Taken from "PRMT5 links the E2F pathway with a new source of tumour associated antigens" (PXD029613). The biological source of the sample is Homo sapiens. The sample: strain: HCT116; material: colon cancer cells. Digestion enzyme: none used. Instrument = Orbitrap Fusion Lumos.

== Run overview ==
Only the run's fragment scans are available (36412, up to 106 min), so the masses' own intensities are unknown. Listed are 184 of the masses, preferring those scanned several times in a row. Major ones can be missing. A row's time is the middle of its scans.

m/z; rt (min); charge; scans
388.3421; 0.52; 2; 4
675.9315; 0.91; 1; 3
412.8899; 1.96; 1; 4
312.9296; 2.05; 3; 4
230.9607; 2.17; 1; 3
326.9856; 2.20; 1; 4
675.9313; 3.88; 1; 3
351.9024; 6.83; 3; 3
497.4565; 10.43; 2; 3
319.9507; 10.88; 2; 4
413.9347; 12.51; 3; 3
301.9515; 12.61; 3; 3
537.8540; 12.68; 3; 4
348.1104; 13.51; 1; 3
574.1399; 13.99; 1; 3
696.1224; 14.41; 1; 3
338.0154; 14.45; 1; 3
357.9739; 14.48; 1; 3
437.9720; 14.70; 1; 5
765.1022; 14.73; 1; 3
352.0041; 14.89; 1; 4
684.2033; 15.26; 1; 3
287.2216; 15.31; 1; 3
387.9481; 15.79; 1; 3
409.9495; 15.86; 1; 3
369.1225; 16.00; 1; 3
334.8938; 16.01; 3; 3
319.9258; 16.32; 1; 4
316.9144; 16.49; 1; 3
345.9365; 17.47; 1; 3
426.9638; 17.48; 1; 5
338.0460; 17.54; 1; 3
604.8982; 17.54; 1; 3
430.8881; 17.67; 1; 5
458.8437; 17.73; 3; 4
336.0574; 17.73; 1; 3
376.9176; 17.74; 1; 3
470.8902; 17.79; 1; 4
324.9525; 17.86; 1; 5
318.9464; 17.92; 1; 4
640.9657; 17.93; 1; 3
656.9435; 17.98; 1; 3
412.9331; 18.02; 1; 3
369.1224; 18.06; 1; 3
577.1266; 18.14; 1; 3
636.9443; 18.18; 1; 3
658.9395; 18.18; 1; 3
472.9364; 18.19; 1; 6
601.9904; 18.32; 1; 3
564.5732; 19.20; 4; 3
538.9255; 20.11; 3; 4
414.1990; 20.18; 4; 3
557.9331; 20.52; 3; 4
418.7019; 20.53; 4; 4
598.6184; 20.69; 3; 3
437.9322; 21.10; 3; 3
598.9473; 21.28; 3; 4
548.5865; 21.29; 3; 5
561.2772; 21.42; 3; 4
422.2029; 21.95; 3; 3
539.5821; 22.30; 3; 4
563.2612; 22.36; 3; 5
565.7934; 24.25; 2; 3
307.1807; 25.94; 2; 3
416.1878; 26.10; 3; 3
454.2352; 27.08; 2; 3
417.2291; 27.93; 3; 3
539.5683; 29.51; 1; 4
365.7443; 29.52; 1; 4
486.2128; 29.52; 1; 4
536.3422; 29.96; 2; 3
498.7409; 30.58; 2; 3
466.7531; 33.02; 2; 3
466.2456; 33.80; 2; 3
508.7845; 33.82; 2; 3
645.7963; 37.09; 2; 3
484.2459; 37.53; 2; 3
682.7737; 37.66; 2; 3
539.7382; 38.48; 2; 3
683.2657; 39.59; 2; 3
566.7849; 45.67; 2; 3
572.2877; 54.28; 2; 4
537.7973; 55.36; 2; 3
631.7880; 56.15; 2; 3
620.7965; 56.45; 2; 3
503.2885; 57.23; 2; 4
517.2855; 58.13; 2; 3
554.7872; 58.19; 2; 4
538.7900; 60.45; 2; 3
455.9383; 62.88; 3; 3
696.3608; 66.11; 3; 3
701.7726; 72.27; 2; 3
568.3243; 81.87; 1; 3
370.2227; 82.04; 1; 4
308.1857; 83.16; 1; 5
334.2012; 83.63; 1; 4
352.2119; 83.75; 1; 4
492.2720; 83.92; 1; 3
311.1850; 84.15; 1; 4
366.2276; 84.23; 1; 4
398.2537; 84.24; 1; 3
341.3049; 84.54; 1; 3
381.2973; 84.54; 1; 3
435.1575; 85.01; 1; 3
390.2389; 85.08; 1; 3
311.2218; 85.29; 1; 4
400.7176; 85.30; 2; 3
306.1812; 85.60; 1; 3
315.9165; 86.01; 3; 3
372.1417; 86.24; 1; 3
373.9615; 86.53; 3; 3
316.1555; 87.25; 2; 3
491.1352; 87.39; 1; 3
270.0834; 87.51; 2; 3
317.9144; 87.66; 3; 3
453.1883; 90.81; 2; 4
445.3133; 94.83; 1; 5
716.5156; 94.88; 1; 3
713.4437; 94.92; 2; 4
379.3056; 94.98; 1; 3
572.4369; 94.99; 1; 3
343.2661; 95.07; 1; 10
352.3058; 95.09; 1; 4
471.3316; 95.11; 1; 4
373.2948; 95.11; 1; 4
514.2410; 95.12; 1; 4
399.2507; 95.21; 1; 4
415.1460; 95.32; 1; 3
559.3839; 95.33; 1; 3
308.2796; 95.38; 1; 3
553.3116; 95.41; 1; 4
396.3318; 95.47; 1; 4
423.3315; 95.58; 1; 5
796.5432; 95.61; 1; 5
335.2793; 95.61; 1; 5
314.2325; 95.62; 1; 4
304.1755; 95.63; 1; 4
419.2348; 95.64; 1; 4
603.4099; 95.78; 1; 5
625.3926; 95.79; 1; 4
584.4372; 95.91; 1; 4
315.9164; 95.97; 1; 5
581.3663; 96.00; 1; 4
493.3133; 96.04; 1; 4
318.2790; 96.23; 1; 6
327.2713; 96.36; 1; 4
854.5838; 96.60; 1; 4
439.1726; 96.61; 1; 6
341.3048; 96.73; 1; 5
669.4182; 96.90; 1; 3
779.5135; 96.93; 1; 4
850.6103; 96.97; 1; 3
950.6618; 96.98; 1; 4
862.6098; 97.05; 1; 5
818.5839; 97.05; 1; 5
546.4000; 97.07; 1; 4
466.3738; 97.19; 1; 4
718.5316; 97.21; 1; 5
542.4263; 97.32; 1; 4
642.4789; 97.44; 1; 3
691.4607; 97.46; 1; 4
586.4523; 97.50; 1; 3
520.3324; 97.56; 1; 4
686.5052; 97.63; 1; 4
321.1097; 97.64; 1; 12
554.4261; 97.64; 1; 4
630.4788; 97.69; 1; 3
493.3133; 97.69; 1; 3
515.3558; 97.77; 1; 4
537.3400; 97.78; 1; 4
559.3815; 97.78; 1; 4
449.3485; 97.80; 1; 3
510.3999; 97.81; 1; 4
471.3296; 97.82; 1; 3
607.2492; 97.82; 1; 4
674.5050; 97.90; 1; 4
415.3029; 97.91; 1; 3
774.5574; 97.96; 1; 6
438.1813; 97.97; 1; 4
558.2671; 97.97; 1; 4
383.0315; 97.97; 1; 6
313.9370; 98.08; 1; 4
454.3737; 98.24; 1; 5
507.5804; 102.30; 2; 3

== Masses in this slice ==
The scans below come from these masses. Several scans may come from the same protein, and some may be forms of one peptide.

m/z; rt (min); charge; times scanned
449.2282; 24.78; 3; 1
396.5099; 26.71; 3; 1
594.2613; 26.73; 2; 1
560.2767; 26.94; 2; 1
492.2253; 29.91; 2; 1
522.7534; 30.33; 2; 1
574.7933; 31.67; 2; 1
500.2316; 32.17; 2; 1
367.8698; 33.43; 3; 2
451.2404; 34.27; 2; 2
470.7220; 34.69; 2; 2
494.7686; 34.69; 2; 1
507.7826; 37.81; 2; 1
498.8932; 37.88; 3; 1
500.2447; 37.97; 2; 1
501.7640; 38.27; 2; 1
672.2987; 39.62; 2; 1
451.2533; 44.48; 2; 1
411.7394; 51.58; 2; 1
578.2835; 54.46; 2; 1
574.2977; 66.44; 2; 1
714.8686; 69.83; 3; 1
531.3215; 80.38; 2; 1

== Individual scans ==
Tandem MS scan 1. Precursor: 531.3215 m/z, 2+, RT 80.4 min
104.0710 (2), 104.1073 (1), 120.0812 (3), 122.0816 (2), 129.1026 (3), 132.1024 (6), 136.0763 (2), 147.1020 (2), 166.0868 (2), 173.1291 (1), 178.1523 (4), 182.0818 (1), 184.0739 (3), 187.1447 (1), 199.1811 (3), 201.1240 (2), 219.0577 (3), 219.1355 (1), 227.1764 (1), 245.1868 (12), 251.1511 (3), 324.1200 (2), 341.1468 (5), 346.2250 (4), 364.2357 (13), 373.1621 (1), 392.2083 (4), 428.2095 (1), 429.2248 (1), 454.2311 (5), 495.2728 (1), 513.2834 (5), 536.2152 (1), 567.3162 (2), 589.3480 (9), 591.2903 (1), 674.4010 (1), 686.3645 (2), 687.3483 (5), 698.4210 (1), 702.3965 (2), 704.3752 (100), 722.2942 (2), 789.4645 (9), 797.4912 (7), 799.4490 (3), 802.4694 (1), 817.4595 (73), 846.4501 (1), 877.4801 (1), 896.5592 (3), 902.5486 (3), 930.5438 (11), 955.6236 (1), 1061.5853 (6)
Marked peaks:
- y1+, 132.1024
- y2+, 245.1868
- b2+, 251.1511
- b3+, 364.2357
- b5+, 589.3480
- b6+, 704.3752
- b7+, 817.4595
- b8+, 930.5438
- y2-H2O+, 227.1764
- b3-H2O+, 346.2250
- b6-H2O+, 686.3645
- b6-NH3+, 687.3483
- b7-H2O+, 799.4490
- a7+, 789.4645
- a8+, 902.5486
- PQD internal, 341.1468
- LPQD internal, 454.2311
- PQDLL internal, 567.3162
Peptide call: HLLPQDLLL
Confidence in the match: near certain, 99%
Protein: Glycerol-3-phosphate acyltransferase 2, mitochondrial (GPAT2, Q6NUI2)

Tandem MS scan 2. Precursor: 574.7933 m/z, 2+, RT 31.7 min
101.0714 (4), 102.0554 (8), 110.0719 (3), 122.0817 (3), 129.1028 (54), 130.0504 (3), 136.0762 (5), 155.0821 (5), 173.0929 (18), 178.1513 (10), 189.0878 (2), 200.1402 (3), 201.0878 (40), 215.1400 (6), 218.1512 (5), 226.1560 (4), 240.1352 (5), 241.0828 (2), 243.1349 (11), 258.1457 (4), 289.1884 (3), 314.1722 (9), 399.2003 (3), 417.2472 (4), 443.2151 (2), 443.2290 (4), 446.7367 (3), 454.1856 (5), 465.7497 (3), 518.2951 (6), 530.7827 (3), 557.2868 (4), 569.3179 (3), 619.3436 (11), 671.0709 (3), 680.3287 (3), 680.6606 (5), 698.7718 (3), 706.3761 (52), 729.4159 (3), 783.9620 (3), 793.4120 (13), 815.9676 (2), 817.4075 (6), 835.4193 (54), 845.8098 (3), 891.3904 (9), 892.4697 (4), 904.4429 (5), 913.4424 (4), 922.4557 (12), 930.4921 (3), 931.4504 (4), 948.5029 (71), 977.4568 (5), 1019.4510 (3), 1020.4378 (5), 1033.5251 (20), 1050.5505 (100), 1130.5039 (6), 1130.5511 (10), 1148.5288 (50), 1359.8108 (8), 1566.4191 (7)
Marked peaks:
- y2+, 218.1512
- y3+, 289.1884
- y4+, 417.2472
- y5+, 518.2951
- y6+, 619.3436
- y7+, 706.3761
- y8+, 835.4193
- y9+, 948.5029
- b2+, 201.0878
- b3+, 314.1722
- b4+, 443.2151
- y2-H2O+, 200.1402
- y8-H2O+, 817.4075
- y9-H2O+, 930.4921
- y9-H2O++, 465.7497
- a2+, 173.0929
- ST internal, 189.0878
- EL-CO internal, 215.1400
- EL internal, 243.1349
- Imm-Q, 101.0714
- Imm-E, 102.0554
Peptide call: AELESTTQAKA
Confidence in the match: near certain, 99%
Protein: Spectrin beta chain, non-erythrocytic 4 (SPTBN4, Q9H254)

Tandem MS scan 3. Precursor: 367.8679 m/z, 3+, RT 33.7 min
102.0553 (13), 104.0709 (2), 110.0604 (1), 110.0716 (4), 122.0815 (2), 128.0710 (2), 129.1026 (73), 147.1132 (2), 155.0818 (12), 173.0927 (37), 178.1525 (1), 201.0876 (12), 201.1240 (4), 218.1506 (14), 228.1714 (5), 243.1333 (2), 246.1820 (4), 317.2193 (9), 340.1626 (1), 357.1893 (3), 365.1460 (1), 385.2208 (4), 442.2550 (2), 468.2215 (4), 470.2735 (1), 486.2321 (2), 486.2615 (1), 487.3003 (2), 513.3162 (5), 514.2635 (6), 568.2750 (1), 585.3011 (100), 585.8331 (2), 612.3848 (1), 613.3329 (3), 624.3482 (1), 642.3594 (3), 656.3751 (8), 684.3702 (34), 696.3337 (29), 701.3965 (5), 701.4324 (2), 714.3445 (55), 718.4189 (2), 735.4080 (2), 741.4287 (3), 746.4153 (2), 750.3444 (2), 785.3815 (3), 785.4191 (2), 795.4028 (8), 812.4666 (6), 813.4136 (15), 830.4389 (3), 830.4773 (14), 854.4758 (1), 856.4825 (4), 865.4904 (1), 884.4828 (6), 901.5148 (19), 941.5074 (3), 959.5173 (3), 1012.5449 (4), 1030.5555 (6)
Marked peaks:
- y2+, 218.1506
- y3+, 317.2193
- y6+, 701.4324
- y7+, 830.4773
- y8+, 901.5148
- y9+, 1030.5555
- b2+, 201.0876
- b7+, 785.3815
- b9+, 1012.5449
- y2-NH3+, 201.1240
- y7-H2O+, 812.4666
- y8-NH3+, 884.4828
- y8-H2O++, 442.2550
- a2+, 173.0927
- AER internal, 357.1893
- RLD internal, 385.2208
- AERL internal, 470.2735
- EAER internal, 486.2321
- ERLD internal, 514.2635
- Imm-E, 102.0553
Peptide call: AEAERLDVKA
Confidence in the match: near certain, 99%
Protein: Eukaryotic translation initiation factor 5 (EIF5, P55010)

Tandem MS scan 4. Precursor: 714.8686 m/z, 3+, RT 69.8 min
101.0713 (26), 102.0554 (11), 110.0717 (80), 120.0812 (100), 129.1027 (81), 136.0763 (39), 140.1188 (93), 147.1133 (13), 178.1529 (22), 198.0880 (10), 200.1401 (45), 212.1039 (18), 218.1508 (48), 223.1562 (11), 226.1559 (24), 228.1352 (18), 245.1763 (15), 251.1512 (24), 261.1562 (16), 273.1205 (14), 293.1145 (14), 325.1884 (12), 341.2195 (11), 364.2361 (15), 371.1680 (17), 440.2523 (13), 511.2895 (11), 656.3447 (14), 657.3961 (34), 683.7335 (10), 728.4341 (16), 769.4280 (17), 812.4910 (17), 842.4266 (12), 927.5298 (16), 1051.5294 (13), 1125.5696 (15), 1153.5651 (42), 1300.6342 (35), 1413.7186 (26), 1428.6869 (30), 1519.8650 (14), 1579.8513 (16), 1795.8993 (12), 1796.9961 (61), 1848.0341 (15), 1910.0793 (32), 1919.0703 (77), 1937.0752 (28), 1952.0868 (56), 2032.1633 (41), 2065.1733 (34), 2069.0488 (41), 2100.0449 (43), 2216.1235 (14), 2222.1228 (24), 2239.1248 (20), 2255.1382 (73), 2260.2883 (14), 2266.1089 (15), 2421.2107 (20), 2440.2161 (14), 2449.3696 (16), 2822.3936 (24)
Marked peaks: -
Peptide call: no peptide assigned

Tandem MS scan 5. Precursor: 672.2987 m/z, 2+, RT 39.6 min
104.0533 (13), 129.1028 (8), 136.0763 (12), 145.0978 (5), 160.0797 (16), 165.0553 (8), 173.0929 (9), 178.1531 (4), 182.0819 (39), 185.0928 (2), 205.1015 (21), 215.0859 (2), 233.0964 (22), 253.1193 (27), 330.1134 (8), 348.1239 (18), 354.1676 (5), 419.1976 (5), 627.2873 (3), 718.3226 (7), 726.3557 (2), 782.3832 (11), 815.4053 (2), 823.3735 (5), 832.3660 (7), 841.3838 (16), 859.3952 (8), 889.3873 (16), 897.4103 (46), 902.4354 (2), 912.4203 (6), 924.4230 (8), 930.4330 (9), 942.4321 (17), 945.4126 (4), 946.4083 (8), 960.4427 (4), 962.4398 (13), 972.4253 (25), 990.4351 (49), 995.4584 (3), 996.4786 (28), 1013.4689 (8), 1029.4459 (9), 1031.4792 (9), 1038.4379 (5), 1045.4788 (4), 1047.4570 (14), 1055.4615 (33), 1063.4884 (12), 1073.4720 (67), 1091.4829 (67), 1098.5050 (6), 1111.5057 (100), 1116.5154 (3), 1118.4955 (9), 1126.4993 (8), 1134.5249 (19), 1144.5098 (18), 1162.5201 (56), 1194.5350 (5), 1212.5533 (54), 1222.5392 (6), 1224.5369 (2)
Marked peaks:
- y1+, 182.0819
- y2+, 253.1193
- y3+, 354.1676
- y7+, 782.3832
- y8+, 897.4103
- y9+, 996.4786
- y10+, 1111.5057
- y11+, 1212.5533
- b2+, 233.0964
- b3+, 348.1239
- b6+, 718.3226
- b7+, 832.3660
- b8+, 889.3873
- b9+, 990.4351
- b10+, 1091.4829
- b11+, 1162.5201
- y11-H2O+, 1194.5350
- b2-H2O+, 215.0859
- b3-H2O+, 330.1134
- b9-H2O+, 972.4253
- b10-H2O+, 1073.4720
- b11-H2O+, 1144.5098
- a2+, 205.1015
- a9+, 962.4398
- a10+, 1063.4884
- a11+, 1134.5249
- TA-CO internal, 145.0978
- TA internal, 173.0929
- Imm-M, 104.0533
- Imm-Y, 136.0763
Peptide call: MTDVDRNGTTAY
Confidence in the match: near certain, 99%
Protein: CD44 antigen (CD44, P16070)

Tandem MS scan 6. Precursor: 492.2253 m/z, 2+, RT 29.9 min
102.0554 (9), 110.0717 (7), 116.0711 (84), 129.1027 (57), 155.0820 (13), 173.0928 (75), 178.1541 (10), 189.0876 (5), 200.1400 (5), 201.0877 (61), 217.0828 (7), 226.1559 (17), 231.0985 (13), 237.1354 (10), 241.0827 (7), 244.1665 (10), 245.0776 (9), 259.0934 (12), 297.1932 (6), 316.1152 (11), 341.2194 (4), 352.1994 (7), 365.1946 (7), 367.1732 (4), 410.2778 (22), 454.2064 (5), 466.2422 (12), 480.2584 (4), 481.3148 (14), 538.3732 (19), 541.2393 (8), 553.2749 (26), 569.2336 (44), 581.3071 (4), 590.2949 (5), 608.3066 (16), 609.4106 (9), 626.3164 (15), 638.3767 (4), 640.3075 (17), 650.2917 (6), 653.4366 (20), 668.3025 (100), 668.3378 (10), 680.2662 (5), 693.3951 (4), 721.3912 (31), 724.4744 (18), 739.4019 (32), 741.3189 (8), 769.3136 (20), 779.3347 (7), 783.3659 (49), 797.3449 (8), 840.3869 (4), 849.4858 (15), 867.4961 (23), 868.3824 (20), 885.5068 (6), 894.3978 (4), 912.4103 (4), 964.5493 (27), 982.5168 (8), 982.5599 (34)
Marked peaks:
- y1+, 116.0711
- y3+, 352.1994
- y4+, 480.2584
- y5+, 581.3071
- y6+, 668.3378
- y7+, 783.3659
- y8+, 912.4103
- b2+, 201.0877
- b3+, 316.1152
- b7+, 769.3136
- b8+, 868.3824
- y8-H2O+, 894.3978
- a2+, 173.0928
- a7+, 741.3189
- a8+, 840.3869
- QHV internal, 365.1946
- TQH internal, 367.1732
- STQH internal, 454.2064
- TQHV internal, 466.2422
- Imm-E, 102.0554
- Imm-H, 110.0717
Peptide call: AEDSTQHVP
Confidence in the match: near certain, 99%
Protein: General transcription factor II-I (GTF2I, P78347)

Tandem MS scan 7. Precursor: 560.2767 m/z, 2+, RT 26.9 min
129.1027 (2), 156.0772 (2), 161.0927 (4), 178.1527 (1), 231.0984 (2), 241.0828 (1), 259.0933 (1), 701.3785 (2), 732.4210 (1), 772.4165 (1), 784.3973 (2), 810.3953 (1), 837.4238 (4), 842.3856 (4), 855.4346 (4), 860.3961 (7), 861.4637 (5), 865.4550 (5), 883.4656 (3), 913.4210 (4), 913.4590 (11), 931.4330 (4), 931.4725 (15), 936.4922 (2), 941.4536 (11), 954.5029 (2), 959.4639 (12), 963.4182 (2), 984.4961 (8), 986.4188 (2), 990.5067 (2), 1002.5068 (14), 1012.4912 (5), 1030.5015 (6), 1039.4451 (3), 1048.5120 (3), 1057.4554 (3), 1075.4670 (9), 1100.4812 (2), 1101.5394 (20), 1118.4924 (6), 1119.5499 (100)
Marked peaks:
- y2+, 161.0927
- y7+, 732.4210
- y8+, 861.4637
- y9+, 990.5067
- b2+, 259.0933
- b7+, 860.3961
- b8+, 959.4639
- b9+, 1030.5015
- b2-H2O+, 241.0828
- b7-H2O+, 842.3856
- b8-H2O+, 941.4536
- b9-H2O+, 1012.4912
- a2+, 231.0984
- a8+, 931.4725
- a9+, 1002.5068
- prec+, 1119.5499
Peptide call: EEERKGMVAA
Confidence in the match: near certain, 99%
Protein: Ribosyldihydronicotinamide dehydrogenase [quinone] (NQO2, P16083)

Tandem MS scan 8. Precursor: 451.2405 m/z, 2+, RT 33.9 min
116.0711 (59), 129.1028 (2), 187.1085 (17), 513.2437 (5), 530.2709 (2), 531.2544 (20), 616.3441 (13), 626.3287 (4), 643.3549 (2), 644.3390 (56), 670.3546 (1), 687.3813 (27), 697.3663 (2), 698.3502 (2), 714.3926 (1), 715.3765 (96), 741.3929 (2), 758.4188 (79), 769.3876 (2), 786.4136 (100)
Marked peaks:
- y1+, 116.0711
- y2+, 187.1085
- b5+, 531.2544
- b6+, 644.3390
- b7+, 715.3765
- b8+, 786.4136
- b5-H2O+, 513.2437
- b6-H2O+, 626.3287
- b7-H2O+, 697.3663
- b7-NH3+, 698.3502
- b8-NH3+, 769.3876
- a6+, 616.3441
- a7+, 687.3813
- a8+, 758.4188
Peptide call: RETGSIAAP
Confidence in the match: near certain, 99%
Protein: MBT domain-containing protein 1 (MBTD1, Q05BQ5)

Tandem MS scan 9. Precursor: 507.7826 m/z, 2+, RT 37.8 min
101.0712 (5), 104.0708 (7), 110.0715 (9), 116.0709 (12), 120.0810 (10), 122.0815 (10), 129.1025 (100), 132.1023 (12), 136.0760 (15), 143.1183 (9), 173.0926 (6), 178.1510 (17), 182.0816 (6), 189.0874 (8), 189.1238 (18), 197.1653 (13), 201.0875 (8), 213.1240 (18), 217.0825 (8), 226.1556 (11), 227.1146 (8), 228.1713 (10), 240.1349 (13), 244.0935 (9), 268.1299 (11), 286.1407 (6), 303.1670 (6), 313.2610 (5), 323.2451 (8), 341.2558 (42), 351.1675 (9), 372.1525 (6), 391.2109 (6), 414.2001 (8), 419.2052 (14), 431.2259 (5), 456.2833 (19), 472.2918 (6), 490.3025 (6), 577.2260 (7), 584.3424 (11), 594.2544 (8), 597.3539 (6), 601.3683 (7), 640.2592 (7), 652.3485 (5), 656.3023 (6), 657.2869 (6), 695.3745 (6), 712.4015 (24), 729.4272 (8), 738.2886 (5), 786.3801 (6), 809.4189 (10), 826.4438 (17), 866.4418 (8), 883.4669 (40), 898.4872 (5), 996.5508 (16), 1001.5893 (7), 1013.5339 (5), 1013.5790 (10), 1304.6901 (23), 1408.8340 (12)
Marked peaks:
- y1+, 132.1023
- y2+, 189.1238
- y3+, 303.1670
- y4+, 431.2259
- b2+, 228.1713
- b3+, 341.2558
- b4+, 456.2833
- b5+, 584.3424
- b6+, 712.4015
- b7+, 826.4438
- b8+, 883.4669
- y3-NH3+, 286.1407
- y4-NH3+, 414.2001
- y6-H2O+, 656.3023
- y6-NH3+, 657.2869
- b3-H2O+, 323.2451
- b6-NH3+, 695.3745
- b7-NH3+, 809.4189
- b8-NH3+, 866.4418
- a3+, 313.2610
- DQQ internal, 372.1525
- Imm-Q, 101.0712
Peptide call: KVIDQQNGL
Confidence in the match: near certain, 99%
Protein: Replication protein A 70 kDa DNA-binding subunit (RPA1, P27694)

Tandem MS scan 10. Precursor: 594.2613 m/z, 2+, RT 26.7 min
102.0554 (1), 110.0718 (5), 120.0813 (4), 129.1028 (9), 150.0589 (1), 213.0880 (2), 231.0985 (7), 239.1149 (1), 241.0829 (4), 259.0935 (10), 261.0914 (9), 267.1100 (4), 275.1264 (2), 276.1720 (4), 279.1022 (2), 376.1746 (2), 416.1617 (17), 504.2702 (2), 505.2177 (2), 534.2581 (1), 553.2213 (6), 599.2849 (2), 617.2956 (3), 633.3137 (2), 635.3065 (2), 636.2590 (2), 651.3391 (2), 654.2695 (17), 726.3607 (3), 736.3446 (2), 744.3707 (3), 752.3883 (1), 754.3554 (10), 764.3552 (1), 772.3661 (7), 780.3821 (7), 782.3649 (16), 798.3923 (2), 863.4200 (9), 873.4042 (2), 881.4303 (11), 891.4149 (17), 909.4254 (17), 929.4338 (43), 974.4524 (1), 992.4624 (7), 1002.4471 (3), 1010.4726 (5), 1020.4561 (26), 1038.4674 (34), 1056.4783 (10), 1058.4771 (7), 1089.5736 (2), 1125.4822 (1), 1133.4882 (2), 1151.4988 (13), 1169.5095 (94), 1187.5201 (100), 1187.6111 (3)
Marked peaks:
- y1+, 150.0589
- y2+, 279.1022
- y3+, 416.1617
- y4+, 553.2213
- y5+, 654.2695
- y6+, 782.3649
- y7+, 929.4338
- y8+, 1058.4771
- b2+, 259.0935
- b4+, 534.2581
- b5+, 635.3065
- b6+, 772.3661
- b7+, 909.4254
- b8+, 1038.4674
- y2-H2O+, 261.0914
- y5-H2O+, 636.2590
- y6-H2O+, 764.3552
- b2-H2O+, 241.0829
- b5-H2O+, 617.2956
- b6-H2O+, 754.3554
- b7-H2O+, 891.4149
- b8-H2O+, 1020.4561
- a1+, 102.0554
- a2+, 231.0985
- a6+, 744.3707
- a7+, 881.4303
- a8+, 1010.4726
- prec+, 1187.5201
- TH internal, 239.1149
- HE internal, 267.1100
- HH internal, 275.1264
- FK internal, 276.1720
- THH internal, 376.1746
- KTHH internal, 504.2702
- THHE internal, 505.2177
- Imm-H, 110.0718
- Imm-F, 120.0813
Peptide call: EEFKTHHEM
Confidence in the match: near certain, 99%
Protein: Bcl-2-associated transcription factor 1 (BCLAF1, Q9NYF8)

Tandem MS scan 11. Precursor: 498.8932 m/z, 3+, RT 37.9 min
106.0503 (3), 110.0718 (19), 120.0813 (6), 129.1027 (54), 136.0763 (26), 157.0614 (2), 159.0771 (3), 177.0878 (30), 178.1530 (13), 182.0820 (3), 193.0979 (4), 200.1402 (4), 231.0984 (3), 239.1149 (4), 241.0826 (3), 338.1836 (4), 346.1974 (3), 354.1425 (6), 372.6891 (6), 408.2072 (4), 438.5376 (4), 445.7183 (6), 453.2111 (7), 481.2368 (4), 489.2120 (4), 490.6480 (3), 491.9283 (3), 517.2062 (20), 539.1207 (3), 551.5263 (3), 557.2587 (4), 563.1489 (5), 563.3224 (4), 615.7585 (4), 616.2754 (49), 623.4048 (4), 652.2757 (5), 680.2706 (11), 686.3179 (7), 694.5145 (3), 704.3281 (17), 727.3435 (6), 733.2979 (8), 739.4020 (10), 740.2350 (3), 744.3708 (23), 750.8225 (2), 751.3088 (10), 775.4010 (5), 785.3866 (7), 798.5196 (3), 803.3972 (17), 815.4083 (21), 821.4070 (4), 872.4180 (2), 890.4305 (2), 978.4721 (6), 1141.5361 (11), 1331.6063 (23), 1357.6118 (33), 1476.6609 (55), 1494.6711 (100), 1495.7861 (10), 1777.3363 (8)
Marked peaks:
- y1+, 182.0820
- y2+, 338.1836
- y3+, 453.2111
- y4+, 616.2754
- y5+, 744.3708
- y5++, 372.6891
- y6+, 815.4083
- y6++, 408.2072
- y7+, 978.4721
- y8+, 1141.5361
- y10+, 1357.6118
- b2+, 239.1149
- b3+, 354.1425
- b4+, 517.2062
- b5+, 680.2706
- b6+, 751.3088
- y5-NH3+, 727.3435
- b6-H2O+, 733.2979
- a4+, 489.2120
- a5+, 652.2757
- prec+, 1494.6711
- Imm-H, 110.0718
- Imm-Y, 136.0763
Peptide call: HTDYYAKYDRY
Confidence in the match: near certain, 99%
Protein: RNA polymerase II subunit A C-terminal domain phosphatase (CTDP1, Q9Y5B0)

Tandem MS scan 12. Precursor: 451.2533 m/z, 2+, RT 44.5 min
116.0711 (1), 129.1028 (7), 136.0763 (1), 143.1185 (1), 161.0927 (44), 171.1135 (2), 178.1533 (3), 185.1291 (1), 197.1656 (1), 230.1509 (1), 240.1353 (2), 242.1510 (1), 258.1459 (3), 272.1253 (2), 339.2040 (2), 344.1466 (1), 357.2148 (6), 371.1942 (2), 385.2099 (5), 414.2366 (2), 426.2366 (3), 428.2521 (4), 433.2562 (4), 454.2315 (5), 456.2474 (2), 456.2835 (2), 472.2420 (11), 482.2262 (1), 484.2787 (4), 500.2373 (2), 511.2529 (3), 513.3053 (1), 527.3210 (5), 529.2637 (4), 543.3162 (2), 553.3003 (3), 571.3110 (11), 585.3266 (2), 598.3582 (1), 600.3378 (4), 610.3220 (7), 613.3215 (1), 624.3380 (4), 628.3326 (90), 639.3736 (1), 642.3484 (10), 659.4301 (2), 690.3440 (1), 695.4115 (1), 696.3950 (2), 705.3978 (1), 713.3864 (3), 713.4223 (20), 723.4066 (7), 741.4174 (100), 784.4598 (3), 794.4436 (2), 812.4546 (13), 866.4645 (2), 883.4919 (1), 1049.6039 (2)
Marked peaks:
- y2+, 161.0927
- b2+, 258.1459
- b3+, 357.2148
- b4+, 472.2420
- b5+, 571.3110
- b6+, 628.3326
- b7+, 741.4174
- b8+, 812.4546
- b2-H2O+, 240.1353
- b3-H2O+, 339.2040
- b4-H2O+, 454.2315
- b5-H2O+, 553.3003
- b6-H2O+, 610.3220
- b7-H2O+, 723.4066
- b8-H2O+, 794.4436
- a2+, 230.1509
- a5+, 543.3162
- a6+, 600.3378
- a7+, 713.4223
- a8+, 784.4598
- GL-CO internal, 143.1185
- GL internal, 171.1135
- LA internal, 185.1291
- GLA internal, 242.1510
- DVG internal, 272.1253
- EVD internal, 344.1466
- VDVG internal, 371.1942
- DVGL internal, 385.2099
Peptide call: KEVDVGLAA
Confidence in the match: near certain, 99%
Protein: Delta(3,5)-Delta(2,4)-dienoyl-CoA isomerase, mitochondrial (ECH1, Q13011)

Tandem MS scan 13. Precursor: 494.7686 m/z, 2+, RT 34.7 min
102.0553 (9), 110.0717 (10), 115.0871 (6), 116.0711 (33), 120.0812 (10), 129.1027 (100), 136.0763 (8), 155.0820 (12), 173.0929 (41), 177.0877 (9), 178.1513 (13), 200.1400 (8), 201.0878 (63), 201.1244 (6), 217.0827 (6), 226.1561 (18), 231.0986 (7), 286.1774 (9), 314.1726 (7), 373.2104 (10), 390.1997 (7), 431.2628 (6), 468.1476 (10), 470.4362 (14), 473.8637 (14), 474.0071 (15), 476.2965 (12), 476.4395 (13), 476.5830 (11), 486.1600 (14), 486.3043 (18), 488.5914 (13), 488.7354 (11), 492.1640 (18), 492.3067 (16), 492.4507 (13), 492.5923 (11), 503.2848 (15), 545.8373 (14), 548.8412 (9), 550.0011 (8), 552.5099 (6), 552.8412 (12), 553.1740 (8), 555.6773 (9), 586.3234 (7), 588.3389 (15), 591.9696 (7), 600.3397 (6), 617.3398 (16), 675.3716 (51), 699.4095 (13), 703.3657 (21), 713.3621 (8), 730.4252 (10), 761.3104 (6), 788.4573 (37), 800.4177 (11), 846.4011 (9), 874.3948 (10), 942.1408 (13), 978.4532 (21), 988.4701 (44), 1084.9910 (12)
Marked peaks:
- y3+, 286.1774
- y4+, 373.2104
- y6+, 588.3389
- y7+, 675.3716
- y8+, 788.4573
- b2+, 201.0878
- b3+, 314.1726
- b7+, 703.3657
- b8+, 800.4177
- a2+, 173.0929
- SSKS internal, 390.1997
- Imm-E, 102.0553
Peptide call: AEISSKSPVA
Confidence in the match: near certain, 98%
Protein: Delta(3,5)-Delta(2,4)-dienoyl-CoA isomerase, mitochondrial (ECH1, Q13011)

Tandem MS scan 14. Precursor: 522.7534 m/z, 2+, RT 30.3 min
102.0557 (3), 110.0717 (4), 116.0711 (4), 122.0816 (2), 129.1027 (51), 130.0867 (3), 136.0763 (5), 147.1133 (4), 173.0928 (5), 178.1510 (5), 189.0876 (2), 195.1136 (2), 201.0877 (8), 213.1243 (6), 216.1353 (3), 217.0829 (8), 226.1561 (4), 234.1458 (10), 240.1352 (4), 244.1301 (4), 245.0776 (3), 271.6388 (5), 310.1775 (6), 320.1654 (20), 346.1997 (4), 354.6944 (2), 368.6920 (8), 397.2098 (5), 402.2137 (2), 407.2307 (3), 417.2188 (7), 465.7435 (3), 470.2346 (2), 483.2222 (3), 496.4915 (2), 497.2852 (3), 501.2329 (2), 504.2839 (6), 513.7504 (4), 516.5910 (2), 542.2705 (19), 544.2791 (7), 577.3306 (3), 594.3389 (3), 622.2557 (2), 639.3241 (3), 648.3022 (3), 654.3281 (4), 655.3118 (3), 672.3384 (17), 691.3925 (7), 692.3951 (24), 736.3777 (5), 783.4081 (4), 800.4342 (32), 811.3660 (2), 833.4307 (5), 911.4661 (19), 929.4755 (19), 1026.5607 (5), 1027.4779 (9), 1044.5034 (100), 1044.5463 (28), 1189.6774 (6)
Marked peaks:
- y1+, 147.1133
- y2+, 234.1458
- y3+, 397.2098
- y4+, 544.2791
- y5+, 672.3384
- y6+, 800.4342
- y7+, 929.4755
- b2+, 245.0776
- b4+, 501.2329
- b5+, 648.3022
- b6+, 811.3660
- y1-H2O+, 129.1027
- y1-NH3+, 130.0867
- y2-H2O+, 216.1353
- y5-H2O+, 654.3281
- y5-NH3+, 655.3118
- y6-NH3+, 783.4081
- y7-H2O+, 911.4661
- b4-H2O+, 483.2222
- a2+, 217.0829
- prec-H2O++, 513.7504
- prec+, 1044.5034
- Imm-E, 102.0557
- Imm-Y, 136.0763
Peptide call: DEKQFYSK
Confidence in the match: near certain, 99%
Protein: N-terminal Xaa-Pro-Lys N-methyltransferase 1 (NTMT1, Q9BV86)

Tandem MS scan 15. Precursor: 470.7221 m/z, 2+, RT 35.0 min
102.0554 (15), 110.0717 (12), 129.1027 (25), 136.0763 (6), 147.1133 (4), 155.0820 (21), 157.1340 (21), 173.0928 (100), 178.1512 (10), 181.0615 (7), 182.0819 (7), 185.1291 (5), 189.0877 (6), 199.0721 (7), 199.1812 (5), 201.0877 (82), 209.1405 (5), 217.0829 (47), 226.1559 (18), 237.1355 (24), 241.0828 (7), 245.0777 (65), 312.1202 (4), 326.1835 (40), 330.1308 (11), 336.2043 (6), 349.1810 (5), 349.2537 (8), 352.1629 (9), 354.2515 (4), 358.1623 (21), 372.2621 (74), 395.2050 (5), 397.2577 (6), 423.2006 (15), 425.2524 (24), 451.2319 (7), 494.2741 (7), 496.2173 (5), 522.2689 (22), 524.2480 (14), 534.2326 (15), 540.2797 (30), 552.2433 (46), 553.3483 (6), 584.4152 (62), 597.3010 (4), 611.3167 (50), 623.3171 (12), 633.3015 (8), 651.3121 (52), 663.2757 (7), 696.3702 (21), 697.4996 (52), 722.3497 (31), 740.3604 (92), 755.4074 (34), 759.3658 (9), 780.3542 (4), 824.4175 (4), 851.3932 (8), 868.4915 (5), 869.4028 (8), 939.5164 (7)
Marked peaks:
- y3+, 326.1835
- y4+, 425.2524
- y5+, 540.2797
- y6+, 611.3167
- y7+, 740.3604
- y8+, 869.4028
- b2+, 201.0877
- b3+, 330.1308
- b8+, 851.3932
- y5-H2O+, 522.2689
- y7-H2O+, 722.3497
- b3-H2O+, 312.1202
- a2+, 173.0928
- VHV internal, 336.2043
- DVH internal, 352.1629
- ADVH internal, 423.2006
- DVHV internal, 451.2319
- Imm-E, 102.0554
- Imm-H, 110.0717
Peptide call: AEEADVHVA
Confidence in the match: near certain, 98%
Protein: Enolase-phosphatase E1 (ENOPH1, Q9UHY7)
Looks chimeric with: ALSDGVHKI (2+, m/z 470.27): b2+ 185.1291, y3+ 397.2577, y5+ 553.3483, y7+ 755.4074, y8+ 868.4915

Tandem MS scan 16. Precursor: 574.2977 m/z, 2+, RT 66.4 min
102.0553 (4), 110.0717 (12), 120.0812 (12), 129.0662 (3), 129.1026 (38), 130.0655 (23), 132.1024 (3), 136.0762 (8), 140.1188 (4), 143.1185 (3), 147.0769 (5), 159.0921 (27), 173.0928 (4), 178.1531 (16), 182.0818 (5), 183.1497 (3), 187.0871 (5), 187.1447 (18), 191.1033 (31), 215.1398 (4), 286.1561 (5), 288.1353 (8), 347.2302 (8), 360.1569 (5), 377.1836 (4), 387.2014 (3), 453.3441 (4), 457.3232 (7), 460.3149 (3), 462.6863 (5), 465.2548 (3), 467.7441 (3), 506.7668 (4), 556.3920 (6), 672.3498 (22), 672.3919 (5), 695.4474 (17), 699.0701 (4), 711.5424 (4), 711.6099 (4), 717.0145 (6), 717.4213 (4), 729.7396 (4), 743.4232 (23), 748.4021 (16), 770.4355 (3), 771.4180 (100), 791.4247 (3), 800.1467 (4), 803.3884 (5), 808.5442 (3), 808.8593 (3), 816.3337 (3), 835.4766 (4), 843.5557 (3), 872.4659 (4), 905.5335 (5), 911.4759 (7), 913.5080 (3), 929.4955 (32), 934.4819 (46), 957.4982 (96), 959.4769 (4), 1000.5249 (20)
Marked peaks:
- y2+, 191.1033
- y3+, 377.1836
- b3+, 387.2014
- b5+, 672.3498
- b6+, 771.4180
- b7+, 957.4982
- y2-H2O+, 173.0928
- a6+, 743.4232
- Imm-E, 102.0553
- Imm-W, 159.0921
Peptide call: TERVWVWTA
Confidence in the match: near certain, 99%
Protein: RANBP2-like and GRIP domain-containing protein 1 (RGPD1, P0DJD0) (or a close relative)

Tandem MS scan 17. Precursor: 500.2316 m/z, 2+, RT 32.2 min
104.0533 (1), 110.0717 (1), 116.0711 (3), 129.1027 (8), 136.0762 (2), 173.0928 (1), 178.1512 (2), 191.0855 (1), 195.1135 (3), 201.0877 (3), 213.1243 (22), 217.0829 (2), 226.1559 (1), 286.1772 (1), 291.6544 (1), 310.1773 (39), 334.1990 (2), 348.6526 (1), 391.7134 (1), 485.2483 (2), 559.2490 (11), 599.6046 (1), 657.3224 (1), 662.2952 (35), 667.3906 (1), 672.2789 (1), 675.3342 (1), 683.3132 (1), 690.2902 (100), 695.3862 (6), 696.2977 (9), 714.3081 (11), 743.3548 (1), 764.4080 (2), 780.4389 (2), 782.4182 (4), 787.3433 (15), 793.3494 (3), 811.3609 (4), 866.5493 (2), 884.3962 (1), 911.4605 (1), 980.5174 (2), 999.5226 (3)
Marked peaks:
- y1+, 116.0711
- y2+, 213.1243
- y3+, 310.1773
- b5+, 559.2490
- b6+, 690.2902
- b7+, 787.3433
- b8+, 884.3962
- y2-H2O+, 195.1135
- b6-H2O+, 672.2789
- a6+, 662.2952
- ES internal, 217.0829
- Imm-M, 104.0533
Peptide call: REESGMPPP
Confidence in the match: near certain, 99%
Protein: Exophilin-5 (EXPH5, Q8NEV8)

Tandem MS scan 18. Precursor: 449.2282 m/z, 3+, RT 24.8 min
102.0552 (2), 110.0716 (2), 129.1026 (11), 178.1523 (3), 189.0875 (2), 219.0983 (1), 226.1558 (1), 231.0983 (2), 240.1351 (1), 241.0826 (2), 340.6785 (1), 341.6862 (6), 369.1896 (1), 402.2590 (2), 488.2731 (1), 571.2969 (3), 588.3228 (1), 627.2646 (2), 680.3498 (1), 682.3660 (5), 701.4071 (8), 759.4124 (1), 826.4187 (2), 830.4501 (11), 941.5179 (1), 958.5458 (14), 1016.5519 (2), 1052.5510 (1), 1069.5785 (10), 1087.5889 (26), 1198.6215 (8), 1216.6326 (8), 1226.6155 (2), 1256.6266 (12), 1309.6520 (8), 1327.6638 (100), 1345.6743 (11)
Marked peaks:
- y3+, 402.2590
- y5+, 588.3228
- y6+, 701.4071
- y7+, 830.4501
- y8+, 958.5458
- y9+, 1087.5889
- y10+, 1216.6326
- b10+, 1256.6266
- y5-NH3+, 571.2969
- y8-NH3+, 941.5179
- y9-H2O+, 1069.5785
- y10-H2O+, 1198.6215
- b2-H2O+, 241.0826
- b5-H2O+, 627.2646
- a1+, 102.0552
- a2+, 231.0983
- prec+, 1345.6743
Peptide call: EEEKELGERRA
Confidence in the match: near certain, 99%
Protein: DNA repair and recombination protein RAD54B (RAD54B, Q9Y620)

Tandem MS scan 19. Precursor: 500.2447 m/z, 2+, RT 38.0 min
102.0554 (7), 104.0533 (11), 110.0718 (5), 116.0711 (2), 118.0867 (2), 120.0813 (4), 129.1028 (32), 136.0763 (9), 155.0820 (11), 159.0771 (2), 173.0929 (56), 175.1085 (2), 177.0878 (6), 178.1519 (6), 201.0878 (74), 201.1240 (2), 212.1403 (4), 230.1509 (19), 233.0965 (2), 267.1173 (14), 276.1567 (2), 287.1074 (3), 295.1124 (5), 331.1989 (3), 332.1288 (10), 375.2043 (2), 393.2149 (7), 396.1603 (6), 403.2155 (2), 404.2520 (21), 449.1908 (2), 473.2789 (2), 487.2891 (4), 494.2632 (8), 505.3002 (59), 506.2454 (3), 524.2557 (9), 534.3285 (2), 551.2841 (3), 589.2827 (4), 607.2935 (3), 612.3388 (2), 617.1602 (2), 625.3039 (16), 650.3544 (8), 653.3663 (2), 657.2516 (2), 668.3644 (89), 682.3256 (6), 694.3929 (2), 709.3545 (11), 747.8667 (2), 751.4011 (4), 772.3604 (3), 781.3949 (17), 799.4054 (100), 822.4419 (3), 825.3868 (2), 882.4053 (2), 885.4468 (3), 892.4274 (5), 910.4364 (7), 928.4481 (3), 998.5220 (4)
Marked peaks:
- y1+, 118.0867
- y2+, 175.1085
- y3+, 276.1567
- y4+, 404.2520
- y5+, 505.3002
- y6+, 668.3644
- y7+, 799.4054
- y8+, 928.4481
- b2+, 201.0878
- b3+, 332.1288
- b7+, 825.3868
- b8+, 882.4053
- y5-H2O+, 487.2891
- y6-H2O+, 650.3544
- y7-H2O+, 781.3949
- y8-H2O+, 910.4364
- a2+, 173.0929
- TG internal, 159.0771
- TK-H2O internal, 212.1403
- TK internal, 230.1509
- MY-CO internal, 267.1173
- MY internal, 295.1124
- TKT internal, 331.1989
- YTK-H2O internal, 375.2043
- YTK internal, 393.2149
- MYT internal, 396.1603
- YTKT internal, 494.2632
- MYTK internal, 524.2557
- Imm-E, 102.0554
- Imm-M, 104.0533
- Imm-Y, 136.0763
Peptide call: AEMYTKTGV
Confidence in the match: near certain, 99%
Protein: Ribosyldihydronicotinamide dehydrogenase [quinone] (NQO2, P16083)

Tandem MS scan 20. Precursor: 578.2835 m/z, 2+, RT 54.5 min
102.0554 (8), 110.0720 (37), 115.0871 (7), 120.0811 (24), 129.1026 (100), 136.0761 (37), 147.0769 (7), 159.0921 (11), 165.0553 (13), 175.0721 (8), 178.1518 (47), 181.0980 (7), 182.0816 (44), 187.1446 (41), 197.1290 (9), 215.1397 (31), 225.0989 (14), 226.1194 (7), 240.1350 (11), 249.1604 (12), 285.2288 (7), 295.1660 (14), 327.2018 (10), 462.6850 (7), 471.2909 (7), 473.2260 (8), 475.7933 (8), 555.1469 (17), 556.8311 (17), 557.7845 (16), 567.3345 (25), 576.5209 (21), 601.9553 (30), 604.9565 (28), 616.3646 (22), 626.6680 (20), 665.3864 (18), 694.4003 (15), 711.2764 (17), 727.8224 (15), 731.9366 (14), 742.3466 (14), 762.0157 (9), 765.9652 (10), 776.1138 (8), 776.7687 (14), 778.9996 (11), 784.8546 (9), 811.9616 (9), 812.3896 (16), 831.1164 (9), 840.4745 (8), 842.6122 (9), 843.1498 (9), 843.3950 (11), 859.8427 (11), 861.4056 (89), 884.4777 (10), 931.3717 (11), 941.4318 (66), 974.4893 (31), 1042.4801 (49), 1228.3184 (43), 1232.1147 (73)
Marked peaks:
- y1+, 182.0816
- y2+, 295.1660
- y6+, 812.3896
- y7+, 941.4318
- y8+, 1042.4801
- b2+, 215.1397
- b4+, 473.2260
- b7+, 861.4056
- b8+, 974.4893
- b2-H2O+, 197.1290
- b7-H2O+, 843.3950
- a2+, 187.1446
- Imm-E, 102.0554
- Imm-Y, 136.0761
Peptide call: LTEEKMELY
Confidence in the match: near certain, 98%
Protein: DNA polymerase zeta catalytic subunit (REV3L, O60673)

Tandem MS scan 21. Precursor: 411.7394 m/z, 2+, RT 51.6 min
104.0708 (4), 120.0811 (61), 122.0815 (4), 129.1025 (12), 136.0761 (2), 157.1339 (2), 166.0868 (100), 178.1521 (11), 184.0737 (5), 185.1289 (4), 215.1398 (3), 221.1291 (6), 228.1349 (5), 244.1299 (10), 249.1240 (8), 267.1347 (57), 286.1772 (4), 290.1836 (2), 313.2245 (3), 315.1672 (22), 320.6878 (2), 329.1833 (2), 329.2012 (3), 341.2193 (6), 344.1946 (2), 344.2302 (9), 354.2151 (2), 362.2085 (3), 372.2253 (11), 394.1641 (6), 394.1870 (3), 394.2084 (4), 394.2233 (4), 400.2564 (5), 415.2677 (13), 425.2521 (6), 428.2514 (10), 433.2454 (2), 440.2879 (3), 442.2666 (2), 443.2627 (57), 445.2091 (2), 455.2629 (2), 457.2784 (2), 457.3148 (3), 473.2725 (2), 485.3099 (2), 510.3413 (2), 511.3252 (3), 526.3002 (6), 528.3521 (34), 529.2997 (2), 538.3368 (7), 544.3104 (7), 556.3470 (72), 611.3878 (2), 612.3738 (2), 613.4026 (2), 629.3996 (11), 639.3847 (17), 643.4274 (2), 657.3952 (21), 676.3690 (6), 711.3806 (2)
Marked peaks:
- y1+, 166.0868
- y2+, 267.1347
- b4+, 372.2253
- b5+, 443.2627
- b6+, 556.3470
- b7+, 657.3952
- b7++, 329.2012
- y2-H2O+, 249.1240
- y3-H2O+, 362.2085
- y4-H2O+, 433.2454
- y7-H2O+, 676.3690
- b4-H2O+, 354.2151
- b5-H2O+, 425.2521
- b6-H2O+, 538.3368
- b7-H2O+, 639.3847
- b7-NH3++, 320.6878
- a4+, 344.2302
- a5+, 415.2677
- a6+, 528.3521
- a7+, 629.3996
- AI-CO internal, 157.1339
- AI internal, 185.1289
- IT internal, 215.1398
- GVA internal, 228.1349
- SGV internal, 244.1299
- AIT internal, 286.1772
- SGVA internal, 315.1672
- GVAI internal, 341.2193
- Imm-F, 120.0811
Peptide call: KSGVAITF
Confidence in the match: very likely, 95%
Protein: Probable ATP-dependent RNA helicase DDX23 (DDX23, Q9BUQ8)

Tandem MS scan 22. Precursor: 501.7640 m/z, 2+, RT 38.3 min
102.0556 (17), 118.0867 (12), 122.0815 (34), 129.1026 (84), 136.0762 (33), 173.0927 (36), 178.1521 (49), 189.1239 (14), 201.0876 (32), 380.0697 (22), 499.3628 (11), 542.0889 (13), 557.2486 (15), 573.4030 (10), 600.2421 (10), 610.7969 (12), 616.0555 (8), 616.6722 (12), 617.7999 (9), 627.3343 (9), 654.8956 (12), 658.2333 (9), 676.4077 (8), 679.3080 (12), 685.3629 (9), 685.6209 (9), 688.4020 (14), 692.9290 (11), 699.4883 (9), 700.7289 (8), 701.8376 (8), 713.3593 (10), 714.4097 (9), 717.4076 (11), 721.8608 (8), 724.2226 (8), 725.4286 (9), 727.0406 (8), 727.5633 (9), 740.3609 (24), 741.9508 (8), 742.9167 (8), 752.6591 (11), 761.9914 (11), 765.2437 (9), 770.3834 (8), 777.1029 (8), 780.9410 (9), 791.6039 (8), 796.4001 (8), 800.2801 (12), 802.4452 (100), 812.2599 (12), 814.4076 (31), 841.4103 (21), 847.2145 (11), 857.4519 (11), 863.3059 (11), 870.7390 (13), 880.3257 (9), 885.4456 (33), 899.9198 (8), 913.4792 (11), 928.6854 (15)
Marked peaks:
- y1+, 118.0867
- y2+, 189.1239
- y6+, 688.4020
- y7+, 802.4452
- b2+, 201.0876
- b6+, 713.3593
- b7+, 814.4076
- b8+, 885.4456
- y8-H2O+, 913.4792
- b7-H2O+, 796.4001
- a2+, 173.0927
- a6+, 685.3629
- a8+, 857.4519
- Imm-E, 102.0556
Peptide call: AENERLTAV
Confidence in the match: near certain, 98%
Protein: Protein bicaudal D homolog 1 (BICD1, Q96G01)

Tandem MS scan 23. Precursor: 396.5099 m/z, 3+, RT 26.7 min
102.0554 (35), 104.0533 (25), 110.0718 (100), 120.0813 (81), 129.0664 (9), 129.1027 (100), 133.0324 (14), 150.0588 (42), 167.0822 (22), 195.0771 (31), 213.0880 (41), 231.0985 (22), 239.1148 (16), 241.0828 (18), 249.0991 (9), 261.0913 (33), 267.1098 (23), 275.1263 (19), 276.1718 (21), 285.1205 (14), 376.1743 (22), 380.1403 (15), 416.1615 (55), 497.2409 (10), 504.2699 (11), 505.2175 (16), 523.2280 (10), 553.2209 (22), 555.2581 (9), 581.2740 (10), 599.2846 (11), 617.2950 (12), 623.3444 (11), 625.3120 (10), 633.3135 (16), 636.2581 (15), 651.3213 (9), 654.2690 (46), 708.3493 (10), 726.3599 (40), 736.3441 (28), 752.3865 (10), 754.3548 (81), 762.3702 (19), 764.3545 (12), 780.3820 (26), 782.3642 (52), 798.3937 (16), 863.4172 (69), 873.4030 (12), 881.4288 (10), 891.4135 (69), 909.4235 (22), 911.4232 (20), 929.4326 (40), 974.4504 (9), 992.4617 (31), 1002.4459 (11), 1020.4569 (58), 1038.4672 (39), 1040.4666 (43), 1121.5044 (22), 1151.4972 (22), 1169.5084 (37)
The same neutral mass as scan 10, at another charge and at about the same time. The peaks in common include that scan's b7+, b8+, y1+, y3+, y4+, y5+, y6+ and y7+.
Marked peaks:
- y1+, 150.0588
- y3+, 416.1615
- y4+, 553.2209
- y5+, 654.2690
- y6+, 782.3642
- y7+, 929.4326
- b7+, 909.4235
- b8+, 1038.4672
- y2-H2O+, 261.0913
- y5-H2O+, 636.2581
- y6-H2O+, 764.3545
- y7-H2O+, 911.4232
- y8-H2O+, 1040.4666
- b2-H2O+, 241.0828
- b5-H2O+, 617.2950
- b6-H2O+, 754.3548
- b7-H2O+, 891.4135
- b8-H2O+, 1020.4569
- a1+, 102.0554
- a2+, 231.0985
- a7+, 881.4288
- TH internal, 239.1148
- HE-H2O internal, 249.0991
- HE internal, 267.1098
- HH internal, 275.1263
- FK internal, 276.1718
- THH internal, 376.1743
- KTHH internal, 504.2699
- THHE internal, 505.2175
- Imm-M, 104.0533
- Imm-H, 110.0718
- Imm-F, 120.0813
Peptide call: EEFKTHHEM
Confidence in the match: near certain, 99%
Protein: Bcl-2-associated transcription factor 1 (BCLAF1, Q9NYF8)

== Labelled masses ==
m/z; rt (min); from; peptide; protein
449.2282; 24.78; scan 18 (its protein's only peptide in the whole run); EEEKELGERRA; RAD54B (rests on one peptide)
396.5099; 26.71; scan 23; EEFKTHHEM; BCLAF1
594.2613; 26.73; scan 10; EEFKTHHEM; BCLAF1
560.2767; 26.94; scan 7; EEERKGMVAA; NQO2
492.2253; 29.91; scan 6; AEDSTQHVP; GTF2I
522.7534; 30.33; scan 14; DEKQFYSK; NTMT1
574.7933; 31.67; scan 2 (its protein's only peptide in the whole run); AELESTTQAKA; SPTBN4 (rests on one peptide)
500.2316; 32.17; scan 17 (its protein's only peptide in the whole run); REESGMPPP; EXPH5 (rests on one peptide)
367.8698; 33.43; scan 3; AEAERLDVKA; EIF5
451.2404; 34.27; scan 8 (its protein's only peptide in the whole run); RETGSIAAP; MBTD1 (rests on one peptide)
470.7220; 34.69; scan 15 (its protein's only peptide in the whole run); AEEADVHVA; ENOPH1 (rests on one peptide)
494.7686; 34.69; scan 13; AEISSKSPVA; ECH1
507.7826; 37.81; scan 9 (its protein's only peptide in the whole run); KVIDQQNGL; RPA1 (rests on one peptide)
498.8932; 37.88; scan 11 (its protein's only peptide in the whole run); HTDYYAKYDRY; CTDP1 (rests on one peptide)
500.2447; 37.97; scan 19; AEMYTKTGV; NQO2
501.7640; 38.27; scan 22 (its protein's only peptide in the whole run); AENERLTAV; BICD1 (rests on one peptide)
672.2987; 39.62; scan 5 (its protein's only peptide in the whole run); MTDVDRNGTTAY; CD44 (rests on one peptide)
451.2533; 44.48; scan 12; KEVDVGLAA; ECH1
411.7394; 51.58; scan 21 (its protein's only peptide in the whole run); KSGVAITF; DDX23 (rests on one peptide)
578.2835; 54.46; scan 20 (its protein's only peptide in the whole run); LTEEKMELY; REV3L (rests on one peptide)
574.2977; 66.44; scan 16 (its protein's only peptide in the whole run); TERVWVWTA; RGPD1 (or a close relative) (rests on one peptide)
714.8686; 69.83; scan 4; no label; -
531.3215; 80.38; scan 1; HLLPQDLLL; GPAT2

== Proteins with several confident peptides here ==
- Scans 7 and 19: 2 peptides of Ribosyldihydronicotinamide dehydrogenase [quinone] (NQO2, P16083). These scans cover residues 153-161 and 198-207 of its 231 residues.
- Scans 12 and 13: 2 peptides of Delta(3,5)-Delta(2,4)-dienoyl-CoA isomerase, mitochondrial (ECH1, Q13011). These scans cover residues 196-204 and 262-271 of its 328 residues.